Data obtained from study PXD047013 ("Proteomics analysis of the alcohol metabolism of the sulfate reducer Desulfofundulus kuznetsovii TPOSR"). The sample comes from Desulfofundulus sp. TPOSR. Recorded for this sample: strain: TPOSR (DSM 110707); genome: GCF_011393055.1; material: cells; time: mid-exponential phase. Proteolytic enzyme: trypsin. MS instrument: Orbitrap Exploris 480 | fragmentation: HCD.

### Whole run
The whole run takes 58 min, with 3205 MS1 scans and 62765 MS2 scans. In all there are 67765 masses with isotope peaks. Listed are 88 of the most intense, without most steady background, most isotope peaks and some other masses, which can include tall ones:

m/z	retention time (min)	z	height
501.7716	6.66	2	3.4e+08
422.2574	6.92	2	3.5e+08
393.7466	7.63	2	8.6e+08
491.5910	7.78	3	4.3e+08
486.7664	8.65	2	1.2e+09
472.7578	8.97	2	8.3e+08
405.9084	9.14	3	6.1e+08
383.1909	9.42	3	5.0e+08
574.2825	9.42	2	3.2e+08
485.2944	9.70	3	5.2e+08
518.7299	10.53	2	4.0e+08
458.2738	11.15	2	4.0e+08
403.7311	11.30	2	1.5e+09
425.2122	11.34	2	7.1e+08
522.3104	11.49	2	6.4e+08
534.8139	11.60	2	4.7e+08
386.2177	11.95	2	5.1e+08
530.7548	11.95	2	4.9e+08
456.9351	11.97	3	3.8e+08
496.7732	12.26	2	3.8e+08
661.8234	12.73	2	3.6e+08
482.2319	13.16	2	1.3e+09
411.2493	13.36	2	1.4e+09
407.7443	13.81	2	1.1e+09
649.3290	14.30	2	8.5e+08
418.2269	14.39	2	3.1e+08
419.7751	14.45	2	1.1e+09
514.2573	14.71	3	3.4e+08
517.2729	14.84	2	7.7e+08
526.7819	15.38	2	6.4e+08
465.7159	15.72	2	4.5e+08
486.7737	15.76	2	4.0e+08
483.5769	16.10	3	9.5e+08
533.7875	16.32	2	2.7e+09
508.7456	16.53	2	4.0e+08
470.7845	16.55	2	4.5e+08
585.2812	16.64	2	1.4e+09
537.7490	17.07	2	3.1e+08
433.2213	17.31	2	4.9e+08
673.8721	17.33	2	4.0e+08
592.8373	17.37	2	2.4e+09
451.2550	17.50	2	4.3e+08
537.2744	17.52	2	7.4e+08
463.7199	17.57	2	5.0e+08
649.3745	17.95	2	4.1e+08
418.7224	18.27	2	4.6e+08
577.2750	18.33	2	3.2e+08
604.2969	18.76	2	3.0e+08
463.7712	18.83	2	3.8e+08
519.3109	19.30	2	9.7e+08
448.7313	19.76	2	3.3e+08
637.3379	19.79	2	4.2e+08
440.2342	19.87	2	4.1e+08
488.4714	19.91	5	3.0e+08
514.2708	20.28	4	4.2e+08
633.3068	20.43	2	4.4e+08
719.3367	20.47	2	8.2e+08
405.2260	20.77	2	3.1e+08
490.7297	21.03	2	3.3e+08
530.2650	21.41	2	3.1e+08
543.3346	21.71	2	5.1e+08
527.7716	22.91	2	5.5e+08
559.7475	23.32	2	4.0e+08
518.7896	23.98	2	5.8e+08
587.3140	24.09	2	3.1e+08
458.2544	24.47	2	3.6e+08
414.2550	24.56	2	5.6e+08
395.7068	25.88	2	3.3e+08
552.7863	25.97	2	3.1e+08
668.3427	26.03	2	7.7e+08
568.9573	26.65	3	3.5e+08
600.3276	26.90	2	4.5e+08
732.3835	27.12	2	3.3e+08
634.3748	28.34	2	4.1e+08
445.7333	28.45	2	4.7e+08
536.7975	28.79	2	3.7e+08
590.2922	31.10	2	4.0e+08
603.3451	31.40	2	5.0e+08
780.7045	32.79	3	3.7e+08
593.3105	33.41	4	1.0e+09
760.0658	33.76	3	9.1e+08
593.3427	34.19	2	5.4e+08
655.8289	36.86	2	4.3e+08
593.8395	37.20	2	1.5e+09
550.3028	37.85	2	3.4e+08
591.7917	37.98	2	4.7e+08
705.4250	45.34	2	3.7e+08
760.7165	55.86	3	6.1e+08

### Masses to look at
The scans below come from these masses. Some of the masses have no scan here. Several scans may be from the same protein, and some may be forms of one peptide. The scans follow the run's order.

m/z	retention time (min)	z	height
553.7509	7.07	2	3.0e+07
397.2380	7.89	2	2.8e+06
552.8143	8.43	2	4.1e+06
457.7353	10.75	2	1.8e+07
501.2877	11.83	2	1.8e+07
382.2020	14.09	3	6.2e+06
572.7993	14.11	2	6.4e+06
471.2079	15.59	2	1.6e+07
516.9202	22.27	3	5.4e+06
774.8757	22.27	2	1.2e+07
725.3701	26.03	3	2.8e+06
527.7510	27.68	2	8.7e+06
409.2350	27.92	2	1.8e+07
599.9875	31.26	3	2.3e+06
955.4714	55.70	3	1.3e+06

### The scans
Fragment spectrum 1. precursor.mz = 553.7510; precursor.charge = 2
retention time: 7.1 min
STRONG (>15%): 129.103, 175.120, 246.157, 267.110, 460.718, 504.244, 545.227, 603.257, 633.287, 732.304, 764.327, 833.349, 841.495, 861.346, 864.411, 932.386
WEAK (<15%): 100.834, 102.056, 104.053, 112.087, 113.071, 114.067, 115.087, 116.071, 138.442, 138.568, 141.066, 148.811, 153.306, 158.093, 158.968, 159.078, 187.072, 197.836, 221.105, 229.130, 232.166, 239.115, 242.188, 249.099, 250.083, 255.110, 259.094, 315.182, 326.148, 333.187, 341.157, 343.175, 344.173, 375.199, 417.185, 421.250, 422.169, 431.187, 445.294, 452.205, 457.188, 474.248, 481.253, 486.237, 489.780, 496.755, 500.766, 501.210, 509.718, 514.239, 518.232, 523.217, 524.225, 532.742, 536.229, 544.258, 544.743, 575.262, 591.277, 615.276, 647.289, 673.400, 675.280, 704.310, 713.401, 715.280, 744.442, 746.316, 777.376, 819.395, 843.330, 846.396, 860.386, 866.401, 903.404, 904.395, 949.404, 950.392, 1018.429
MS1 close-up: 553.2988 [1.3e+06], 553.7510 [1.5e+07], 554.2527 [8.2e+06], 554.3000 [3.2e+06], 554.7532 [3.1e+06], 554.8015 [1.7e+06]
Sequence: ADRMEEEAR
Certainty: high, 99%
Protein: Global transcriptional regulator CodY (codY, A0A1M6EYE4, Desulfofundulus thermosubterraneus)
Peaks accounted for: 175.120: y_1; 246.157: y_2; 375.199: y_3; 504.244: y_4; 633.287: y_5; 764.327: y_6; 460.718: y_7++; 518.232: y_8++; 187.072: b_2; 343.175: b_3; 603.257: b_5; 732.304: b_6; 861.346: b_7; 932.386: b_8; 158.093: y_1-NH3; 229.130: y_2-NH3; 486.237: y_4-H2O; 615.276: y_5-H2O; 746.316: y_6-H2O; 903.404: y_7-NH3; 452.205: y_7-NH3++; 1018.429: y_8-NH3; 509.718: y_8-NH3++; 326.148: b_3-NH3; 457.188: b_4-NH3; 715.280: b_6-NH3; 843.330: b_7-H2O; 422.169: b_7-H2O++; 159.078: a_2; 315.182: a_3; 575.262: a_5; 704.310: a_6; 833.349: a_7; 544.743: precursor-H2O++; 259.094: internal-EE; 102.056: imm(E); 104.053: imm(M); 112.087: imm(R-NH3)

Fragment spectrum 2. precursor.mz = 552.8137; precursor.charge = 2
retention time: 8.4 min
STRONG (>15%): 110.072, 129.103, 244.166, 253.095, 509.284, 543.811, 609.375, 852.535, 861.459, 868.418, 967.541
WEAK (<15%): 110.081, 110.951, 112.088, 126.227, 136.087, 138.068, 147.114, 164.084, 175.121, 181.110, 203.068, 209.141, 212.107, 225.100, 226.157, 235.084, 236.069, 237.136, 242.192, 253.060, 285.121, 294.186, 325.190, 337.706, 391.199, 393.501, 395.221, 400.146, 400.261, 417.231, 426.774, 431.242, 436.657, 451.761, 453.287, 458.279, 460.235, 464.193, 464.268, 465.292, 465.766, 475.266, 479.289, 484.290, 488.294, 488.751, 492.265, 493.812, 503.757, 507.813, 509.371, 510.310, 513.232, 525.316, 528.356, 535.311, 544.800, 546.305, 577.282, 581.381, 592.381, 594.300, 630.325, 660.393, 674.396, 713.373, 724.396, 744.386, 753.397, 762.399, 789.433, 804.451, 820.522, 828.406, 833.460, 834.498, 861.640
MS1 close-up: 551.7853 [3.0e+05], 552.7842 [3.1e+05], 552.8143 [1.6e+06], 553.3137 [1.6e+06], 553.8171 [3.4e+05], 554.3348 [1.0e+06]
Sequence: HDPNLKGVPK
Certainty: high, 99%
Protein: a variant or close relative of Formate--tetrahydrofolate ligase (fhs, A0A1M6DXT7, Desulfofundulus thermosubterraneus)
Peaks accounted for: 147.114: y_1; 244.166: y_2; 400.261: y_4; 528.356: y_5; 852.535: y_8; 426.774: y_8++; 484.290: y_9++; 253.095: b_2; 464.193: b_4; 577.282: b_5; 762.399: b_7; 861.459: b_8; 431.242: b_8++; 129.103: y_1-H2O; 226.157: y_2-H2O; 235.084: b_2-H2O; 744.386: b_7-H2O; 225.100: a_2; 543.811: precursor-H2O++; 212.107: internal-PN; 325.190: internal-PNL; 453.287: internal-PNLK; 510.310: internal-PNLKG; 609.375: internal-PNLKGV; 110.072: imm(H)

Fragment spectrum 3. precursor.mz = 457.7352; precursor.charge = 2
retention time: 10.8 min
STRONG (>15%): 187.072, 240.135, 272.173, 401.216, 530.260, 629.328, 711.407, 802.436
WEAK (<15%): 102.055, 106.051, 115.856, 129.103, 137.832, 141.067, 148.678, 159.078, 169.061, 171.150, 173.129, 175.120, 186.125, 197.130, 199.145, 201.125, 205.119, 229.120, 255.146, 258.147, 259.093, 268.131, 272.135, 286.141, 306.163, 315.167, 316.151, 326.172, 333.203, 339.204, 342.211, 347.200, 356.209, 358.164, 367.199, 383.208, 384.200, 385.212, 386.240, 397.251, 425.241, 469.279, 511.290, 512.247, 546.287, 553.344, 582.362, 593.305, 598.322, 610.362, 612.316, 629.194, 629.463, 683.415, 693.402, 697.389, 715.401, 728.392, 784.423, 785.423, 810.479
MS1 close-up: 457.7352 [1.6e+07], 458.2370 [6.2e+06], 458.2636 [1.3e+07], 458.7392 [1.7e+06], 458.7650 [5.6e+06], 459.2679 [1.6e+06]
Sequence: EGVVEEPR
Certainty: high, 99%
Protein: Fe-S oxidoreductase (SAMN02745219_02671, A0A1M6JQL7, Desulfofundulus thermosubterraneus)
Peaks accounted for: 175.120: y_1; 272.173: y_2; 401.216: y_3; 530.260: y_4; 629.328: y_5; 315.167: y_5++; 728.392: y_6; 785.423: y_7; 187.072: b_2; 286.141: b_3; 385.212: b_4; 255.146: y_2-NH3; 383.208: y_3-H2O; 512.247: y_4-H2O; 306.163: y_5-H2O++; 169.061: b_2-H2O; 268.131: b_3-H2O; 367.199: b_4-H2O; 102.055: a_1; 159.078: a_2; 258.147: a_3; 171.150: internal-VV-CO; 199.145: internal-VV; 201.125: internal-VE-CO; 229.120: internal-VE; 259.093: internal-EE; 358.164: internal-VEE

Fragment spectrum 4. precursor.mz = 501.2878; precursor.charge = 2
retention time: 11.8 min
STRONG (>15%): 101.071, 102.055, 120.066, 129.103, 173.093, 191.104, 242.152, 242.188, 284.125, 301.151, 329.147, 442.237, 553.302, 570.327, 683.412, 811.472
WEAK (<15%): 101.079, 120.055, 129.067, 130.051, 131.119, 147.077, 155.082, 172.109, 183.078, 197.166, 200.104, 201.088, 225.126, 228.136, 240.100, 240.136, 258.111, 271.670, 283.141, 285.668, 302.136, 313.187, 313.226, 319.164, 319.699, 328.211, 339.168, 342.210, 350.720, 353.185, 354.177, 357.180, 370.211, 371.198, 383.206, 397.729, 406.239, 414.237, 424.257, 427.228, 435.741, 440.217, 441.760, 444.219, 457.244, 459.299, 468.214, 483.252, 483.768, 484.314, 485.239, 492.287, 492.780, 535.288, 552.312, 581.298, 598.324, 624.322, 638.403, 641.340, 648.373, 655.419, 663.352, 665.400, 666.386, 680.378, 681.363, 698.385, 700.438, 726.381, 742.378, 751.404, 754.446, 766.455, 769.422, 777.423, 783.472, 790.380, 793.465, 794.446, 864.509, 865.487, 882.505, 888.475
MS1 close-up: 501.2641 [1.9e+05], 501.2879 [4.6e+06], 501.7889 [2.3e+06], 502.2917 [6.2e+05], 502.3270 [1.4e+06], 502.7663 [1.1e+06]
Sequence: LKAEQIQAT
Certainty: high, 99%
Protein: Fe-S oxidoreductase (SAMN02745219_02671, A0A1M6JQL7, Desulfofundulus thermosubterraneus)
Peaks accounted for: 120.066: y_1; 191.104: y_2; 319.164: y_3; 888.475: y_8; 242.188: b_2; 313.226: b_3; 570.327: b_5; 285.668: b_5++; 683.412: b_6; 342.210: b_6++; 811.472: b_7; 406.239: b_7++; 882.505: b_8; 441.760: b_8++; 102.055: y_1-H2O; 173.093: y_2-H2O; 301.151: y_3-H2O; 302.136: y_3-NH3; 414.237: y_4-H2O; 742.378: y_7-H2O; 435.741: y_8-H2O++; 424.257: b_4-H2O; 552.312: b_5-H2O; 553.302: b_5-NH3; 665.400: b_6-H2O; 666.386: b_6-NH3; 793.465: b_7-H2O; 794.446: b_7-NH3; 397.729: b_7-NH3++; 865.487: b_8-NH3; 655.419: a_6; 783.472: a_7; 492.287: precursor-H2O++; 492.780: precursor-NH3++; 172.109: internal-QA-CO; 183.078: internal-AE-H2O; 200.104: internal-QA; 201.088: internal-AE; 240.100: internal-EQ-H2O; 242.152: internal-QI; 258.111: internal-EQ; 313.187: internal-IQA; 329.147: internal-AEQ; 353.185: internal-EQI-H2O; 370.211: internal-QIQ; 371.198: internal-EQI; 457.244: internal-KAEQ; 101.071: imm(Q)

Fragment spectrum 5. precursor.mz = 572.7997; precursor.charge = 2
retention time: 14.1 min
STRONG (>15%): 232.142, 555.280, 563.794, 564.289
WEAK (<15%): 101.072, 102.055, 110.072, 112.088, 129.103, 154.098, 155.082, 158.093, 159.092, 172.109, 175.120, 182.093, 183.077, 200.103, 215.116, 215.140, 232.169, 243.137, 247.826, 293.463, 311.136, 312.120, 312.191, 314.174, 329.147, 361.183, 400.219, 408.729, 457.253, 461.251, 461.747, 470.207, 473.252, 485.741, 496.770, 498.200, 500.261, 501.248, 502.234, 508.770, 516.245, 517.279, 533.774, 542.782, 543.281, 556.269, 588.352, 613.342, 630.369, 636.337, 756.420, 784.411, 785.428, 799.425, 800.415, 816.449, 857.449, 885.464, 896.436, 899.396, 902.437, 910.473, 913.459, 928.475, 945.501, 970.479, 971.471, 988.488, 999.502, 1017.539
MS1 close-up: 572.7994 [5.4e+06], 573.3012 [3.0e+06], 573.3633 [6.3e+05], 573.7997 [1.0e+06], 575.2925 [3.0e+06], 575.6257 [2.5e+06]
Sequence: QAEWIREGR
Certainty: high, 99%
Protein: Fe-S oxidoreductase (SAMN02745219_02671, A0A1M6JQL7, Desulfofundulus thermosubterraneus)
Peaks accounted for: 175.120: y_1; 232.142: y_2; 361.183: y_3; 517.279: y_4; 630.369: y_5; 816.449: y_6; 408.729: y_6++; 945.501: y_7; 473.252: y_7++; 508.770: y_8++; 200.103: b_2; 329.147: b_3; 784.411: b_6; 913.459: b_7; 970.479: b_8; 485.741: b_8++; 158.093: y_1-NH3; 215.116: y_2-NH3; 500.261: y_4-NH3; 613.342: y_5-NH3; 799.425: y_6-NH3; 400.219: y_6-NH3++; 928.475: y_7-NH3; 999.502: y_8-NH3; 182.093: b_2-H2O; 183.077: b_2-NH3; 311.136: b_3-H2O; 312.120: b_3-NH3; 498.200: b_4-NH3; 896.436: b_7-NH3; 101.072: a_1; 172.109: a_2; 756.420: a_6; 885.464: a_7; 563.794: precursor-H2O++; 564.289: precursor-NH3++; 102.055: imm(E); 112.088: imm(R-NH3); 159.092: imm(W)

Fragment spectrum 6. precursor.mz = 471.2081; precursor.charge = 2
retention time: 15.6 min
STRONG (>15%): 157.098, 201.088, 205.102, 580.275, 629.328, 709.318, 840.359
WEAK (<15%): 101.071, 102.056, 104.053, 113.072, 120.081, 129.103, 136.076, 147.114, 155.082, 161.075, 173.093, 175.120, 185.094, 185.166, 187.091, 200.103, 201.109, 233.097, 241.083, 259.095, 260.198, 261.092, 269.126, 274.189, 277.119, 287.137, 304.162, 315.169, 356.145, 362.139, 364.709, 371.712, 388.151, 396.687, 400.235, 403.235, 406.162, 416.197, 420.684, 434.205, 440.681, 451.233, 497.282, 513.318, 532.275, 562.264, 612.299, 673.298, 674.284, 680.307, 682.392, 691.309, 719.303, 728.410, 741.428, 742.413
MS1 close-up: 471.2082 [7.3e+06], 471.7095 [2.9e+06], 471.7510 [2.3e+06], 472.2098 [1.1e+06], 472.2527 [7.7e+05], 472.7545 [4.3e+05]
Sequence: TMEEFER
Certainty: high, 99%
Protein: Fe-S oxidoreductase (SAMN02745219_02671, A0A1M6JQL7, Desulfofundulus thermosubterraneus)
Peaks accounted for: 175.120: y_1; 304.162: y_2; 451.233: y_3; 580.275: y_4; 709.318: y_5; 840.359: y_6; 420.684: y_6++; 233.097: b_2; 362.139: b_3; 287.137: y_2-NH3; 434.205: y_3-NH3; 562.264: y_4-H2O; 691.309: y_5-H2O; 205.102: a_2; 241.083: internal-EE-H2O; 259.095: internal-EE; 261.092: internal-ME; 277.119: internal-EF; 388.151: internal-EEF-H2O; 406.162: internal-EEF; 102.056: imm(E); 104.053: imm(M); 120.081: imm(F)

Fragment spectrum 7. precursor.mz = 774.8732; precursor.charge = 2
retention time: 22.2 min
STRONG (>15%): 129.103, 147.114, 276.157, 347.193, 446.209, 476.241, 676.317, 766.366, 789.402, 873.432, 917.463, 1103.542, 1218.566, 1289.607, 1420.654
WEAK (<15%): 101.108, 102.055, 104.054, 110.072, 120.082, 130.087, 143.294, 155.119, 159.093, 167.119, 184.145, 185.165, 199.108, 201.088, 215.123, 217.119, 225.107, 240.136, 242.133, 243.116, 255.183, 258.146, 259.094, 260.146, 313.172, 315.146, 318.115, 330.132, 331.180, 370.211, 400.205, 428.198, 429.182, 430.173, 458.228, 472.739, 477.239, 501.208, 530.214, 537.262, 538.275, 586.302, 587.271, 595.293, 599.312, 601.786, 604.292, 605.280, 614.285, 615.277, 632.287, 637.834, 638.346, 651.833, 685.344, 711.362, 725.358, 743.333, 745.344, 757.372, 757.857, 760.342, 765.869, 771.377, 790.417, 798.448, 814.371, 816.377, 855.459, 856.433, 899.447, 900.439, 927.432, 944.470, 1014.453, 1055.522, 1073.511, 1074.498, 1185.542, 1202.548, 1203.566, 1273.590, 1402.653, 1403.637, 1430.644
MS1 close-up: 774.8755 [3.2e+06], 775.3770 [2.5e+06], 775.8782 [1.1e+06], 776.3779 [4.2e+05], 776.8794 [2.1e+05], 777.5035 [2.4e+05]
Sequence: KMADWQIAEEAEK
Certainty: high, 99%
Protein: Formate--tetrahydrofolate ligase (fhs, A0A1M6DXT7, Desulfofundulus thermosubterraneus)
Peaks accounted for: 147.114: y_1; 276.157: y_2; 347.193: y_3; 476.241: y_4; 605.280: y_5; 676.317: y_6; 789.402: y_7; 917.463: y_8; 1103.542: y_9; 1218.566: y_10; 1289.607: y_11; 1420.654: y_12; 260.146: b_2; 331.180: b_3; 446.209: b_4; 632.287: b_5; 760.342: b_6; 873.432: b_7; 944.470: b_8; 472.739: b_8++; 1073.511: b_9; 537.262: b_9++; 1202.548: b_10; 601.786: b_10++; 1273.590: b_11; 1402.653: b_12; 129.103: y_1-H2O; 130.087: y_1-NH3; 258.146: y_2-H2O; 458.228: y_4-H2O; 587.271: y_5-H2O; 899.447: y_8-H2O; 900.439: y_8-NH3; 1403.637: y_12-NH3; 242.133: b_2-H2O; 243.116: b_2-NH3; 313.172: b_3-H2O; 428.198: b_4-H2O; 429.182: b_4-NH3; 614.285: b_5-H2O; 927.432: b_8-NH3; 1185.542: b_10-NH3; 101.108: a_1; 604.292: a_5; 765.869: precursor-H2O++; 766.366: precursor-NH3++; 201.088: internal-AE; 259.094: internal-EE; 315.146: internal-WQ; 318.115: internal-MAD; 330.132: internal-AEE; 430.173: internal-DWQ; 501.208: internal-ADWQ; 102.055: imm(E); 104.054: imm(M); 159.093: imm(W)

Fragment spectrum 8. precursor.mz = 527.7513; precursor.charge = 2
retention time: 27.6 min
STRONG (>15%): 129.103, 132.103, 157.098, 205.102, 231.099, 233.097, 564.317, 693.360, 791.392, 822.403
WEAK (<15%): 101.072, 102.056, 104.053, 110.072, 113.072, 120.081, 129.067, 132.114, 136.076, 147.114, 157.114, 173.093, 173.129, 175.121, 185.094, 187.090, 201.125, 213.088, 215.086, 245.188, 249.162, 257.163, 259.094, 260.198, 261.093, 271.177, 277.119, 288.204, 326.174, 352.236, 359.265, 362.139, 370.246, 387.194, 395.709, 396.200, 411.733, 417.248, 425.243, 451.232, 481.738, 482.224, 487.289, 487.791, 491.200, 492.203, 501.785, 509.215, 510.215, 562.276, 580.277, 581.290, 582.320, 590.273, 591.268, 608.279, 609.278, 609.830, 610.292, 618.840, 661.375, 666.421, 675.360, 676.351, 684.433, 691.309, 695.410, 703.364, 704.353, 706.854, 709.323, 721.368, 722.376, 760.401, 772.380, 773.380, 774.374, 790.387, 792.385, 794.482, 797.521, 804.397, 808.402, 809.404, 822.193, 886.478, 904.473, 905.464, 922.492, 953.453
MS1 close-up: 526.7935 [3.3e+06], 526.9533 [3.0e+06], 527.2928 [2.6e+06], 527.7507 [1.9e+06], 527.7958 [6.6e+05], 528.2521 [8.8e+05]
Relative to scan 6, the neutral mass is about 113.09 Da heavier. Recurring here: scan 6's b_2 and b_3. Moved by the same mass: that scan's y_1 to 288.204 (y_2 here), y_2 to 417.248 (y_3 here), y_3 to 564.317 (y_4 here), y_4 to 693.360 (y_5 here), y_5 to 822.403 (y_6 here).
Sequence: TMEEFERL
Certainty: high, 99%
Protein: Fe-S oxidoreductase (SAMN02745219_02671, A0A1M6JQL7, Desulfofundulus thermosubterraneus)
Peaks accounted for: 132.103: y_1; 288.204: y_2; 417.248: y_3; 564.317: y_4; 693.360: y_5; 822.403: y_6; 953.453: y_7; 233.097: b_2; 362.139: b_3; 271.177: y_2-NH3; 804.397: y_6-H2O; 215.086: b_2-H2O; 205.102: a_2; 231.099: internal-EE-CO; 259.094: internal-EE; 261.093: internal-ME; 277.119: internal-EF; 102.056: imm(E); 104.053: imm(M); 120.081: imm(F)

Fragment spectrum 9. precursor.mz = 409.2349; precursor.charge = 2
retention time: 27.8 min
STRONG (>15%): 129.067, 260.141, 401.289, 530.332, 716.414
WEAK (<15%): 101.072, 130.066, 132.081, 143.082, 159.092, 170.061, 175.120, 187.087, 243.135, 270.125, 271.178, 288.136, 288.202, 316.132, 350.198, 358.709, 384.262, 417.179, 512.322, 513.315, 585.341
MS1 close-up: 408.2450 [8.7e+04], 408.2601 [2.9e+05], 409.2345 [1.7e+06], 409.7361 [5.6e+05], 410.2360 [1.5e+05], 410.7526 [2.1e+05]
Sequence: VGMEILR
Certainty: medium, 80%
Other contenders: AMVDLLR (very low, 15%)
Protein: Global transcriptional regulator CodY (codY, A0A1M6EYE4, Desulfofundulus thermosubterraneus), if the peptide is right
Peaks accounted for, taking the likeliest candidate: 175.120: y_1; 288.202: y_2; 401.289: y_3; 530.332: y_4; 288.136: b_3; 417.179: b_4; 271.178: y_2-NH3; 384.262: y_3-NH3; 512.322: y_4-H2O; 270.125: b_3-H2O; 260.141: a_3; 243.135: internal-EI

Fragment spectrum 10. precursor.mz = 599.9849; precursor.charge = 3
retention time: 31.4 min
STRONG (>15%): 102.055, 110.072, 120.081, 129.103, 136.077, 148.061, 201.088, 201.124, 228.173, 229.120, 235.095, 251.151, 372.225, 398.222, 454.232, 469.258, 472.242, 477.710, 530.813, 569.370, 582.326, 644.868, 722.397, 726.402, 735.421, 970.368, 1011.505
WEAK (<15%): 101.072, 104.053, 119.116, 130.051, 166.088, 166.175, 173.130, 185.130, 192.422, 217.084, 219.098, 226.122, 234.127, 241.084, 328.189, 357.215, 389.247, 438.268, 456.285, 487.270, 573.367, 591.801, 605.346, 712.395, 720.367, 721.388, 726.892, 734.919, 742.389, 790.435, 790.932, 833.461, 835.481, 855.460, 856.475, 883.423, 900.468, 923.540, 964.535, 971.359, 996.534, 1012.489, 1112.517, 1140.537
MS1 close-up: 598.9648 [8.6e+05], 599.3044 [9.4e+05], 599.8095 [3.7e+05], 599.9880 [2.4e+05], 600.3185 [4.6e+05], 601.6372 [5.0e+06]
Sequence: no confident match

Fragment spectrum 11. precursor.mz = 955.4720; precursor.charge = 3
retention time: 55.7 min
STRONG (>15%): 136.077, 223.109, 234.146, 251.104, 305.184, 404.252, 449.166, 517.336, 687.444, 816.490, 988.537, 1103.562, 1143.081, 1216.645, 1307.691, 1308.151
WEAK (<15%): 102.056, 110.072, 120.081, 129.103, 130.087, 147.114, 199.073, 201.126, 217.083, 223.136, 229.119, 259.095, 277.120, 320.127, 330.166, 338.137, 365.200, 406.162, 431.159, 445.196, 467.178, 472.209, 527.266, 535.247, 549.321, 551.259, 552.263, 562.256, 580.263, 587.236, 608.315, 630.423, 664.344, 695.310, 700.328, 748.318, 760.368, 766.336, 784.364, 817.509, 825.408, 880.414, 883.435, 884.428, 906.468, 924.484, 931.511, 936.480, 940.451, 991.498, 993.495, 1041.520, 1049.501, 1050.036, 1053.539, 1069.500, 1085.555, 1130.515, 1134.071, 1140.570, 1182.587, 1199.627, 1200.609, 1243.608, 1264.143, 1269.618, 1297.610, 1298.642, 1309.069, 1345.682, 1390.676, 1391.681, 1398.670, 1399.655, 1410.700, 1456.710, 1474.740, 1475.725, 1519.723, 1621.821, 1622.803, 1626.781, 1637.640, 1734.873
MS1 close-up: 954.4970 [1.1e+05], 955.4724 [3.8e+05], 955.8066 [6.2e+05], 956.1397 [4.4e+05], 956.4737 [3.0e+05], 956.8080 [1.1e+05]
Sequence: SYSELDAVQHIFEELDGDEGLLVASK
Certainty: high, 99%
Protein: Global transcriptional regulator CodY (codY, A0A1M6EYE4, Desulfofundulus thermosubterraneus)
Peaks accounted for: 147.114: y_1; 234.146: y_2; 305.184: y_3; 404.252: y_4; 517.336: y_5; 630.423: y_6; 687.444: y_7; 816.490: y_8; 931.511: y_9; 988.537: y_10; 1103.562: y_11; 1216.645: y_12; 1345.682: y_13; 1474.740: y_14; 1621.821: y_15; 1734.873: y_16; 936.480: y_17++; 1050.036: y_19++; 1085.555: y_20++; 1143.081: y_21++; 1199.627: y_22++; 1264.143: y_23++; 251.104: b_2; 338.137: b_3; 467.178: b_4; 580.263: b_5; 766.336: b_7; 1130.515: b_10; 1243.608: b_11; 1390.676: b_12; 1519.723: b_13; 760.368: b_13++; 129.103: y_1-H2O; 130.087: y_1-NH3; 664.344: y_13-H2O++; 1456.710: y_14-H2O; 991.498: y_18-H2O++; 1041.520: y_19-NH3++; 1134.071: y_21-H2O++; 1298.642: y_24-H2O++; 320.127: b_3-H2O; 449.166: b_4-H2O; 562.256: b_5-H2O; 748.318: b_7-H2O; 223.109: a_2; 199.073: internal-SE-H2O; 201.126: internal-LD-CO; 217.083: internal-SE; 229.119: internal-LD; 259.095: internal-EE; 277.120: internal-FE; 330.166: internal-SEL; 406.162: internal-FEE; 445.196: internal-SELD; 527.266: internal-HIFE; 102.056: imm(E); 110.072: imm(H); 120.081: imm(F); 136.077: imm(Y); 1391.681: b_12 M+1

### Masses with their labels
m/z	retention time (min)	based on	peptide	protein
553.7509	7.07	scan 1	ADRMEEEAR	codY
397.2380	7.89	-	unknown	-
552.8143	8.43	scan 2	HDPNLKGVPK	a variant or close relative of fhs
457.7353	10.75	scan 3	EGVVEEPR	Fe-S oxidoreductase (A0A1M6JQL7)
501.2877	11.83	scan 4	LKAEQIQAT	Fe-S oxidoreductase (A0A1M6JQL7)
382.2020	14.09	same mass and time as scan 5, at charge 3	QAEWIREGR	Fe-S oxidoreductase (A0A1M6JQL7)
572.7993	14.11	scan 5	QAEWIREGR	Fe-S oxidoreductase (A0A1M6JQL7)
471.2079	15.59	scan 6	TMEEFER	Fe-S oxidoreductase (A0A1M6JQL7)
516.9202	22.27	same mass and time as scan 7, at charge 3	KMADWQIAEEAEK	fhs
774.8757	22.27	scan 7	KMADWQIAEEAEK	fhs
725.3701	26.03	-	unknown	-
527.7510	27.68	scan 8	TMEEFERL	Fe-S oxidoreductase (A0A1M6JQL7)
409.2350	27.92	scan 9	VGMEILR (uncertain)	codY, if the peptide is right
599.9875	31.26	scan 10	unknown	-
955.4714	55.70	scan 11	SYSELDAVQHIFEELDGDEGLLVASK	codY

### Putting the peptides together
- Scans 1 and 11: 2 peptides of Global transcriptional regulator CodY (codY, A0A1M6EYE4, Desulfofundulus thermosubterraneus). These scans cover residues 161-169 and 182-207 of its 261 residues. Scan 9 may belong here too.
- Scans 2 and 7: 2 peptides of Formate--tetrahydrofolate ligase (fhs, A0A1M6DXT7, Desulfofundulus thermosubterraneus) or of its close relatives.
- Scans 3, 4, 5, 6 and 8: 5 peptides of Fe-S oxidoreductase (SAMN02745219_02671, A0A1M6JQL7, Desulfofundulus thermosubterraneus). These scans cover residues 226-233, 272-280, 304-311 and 357-365 of its 417 residues.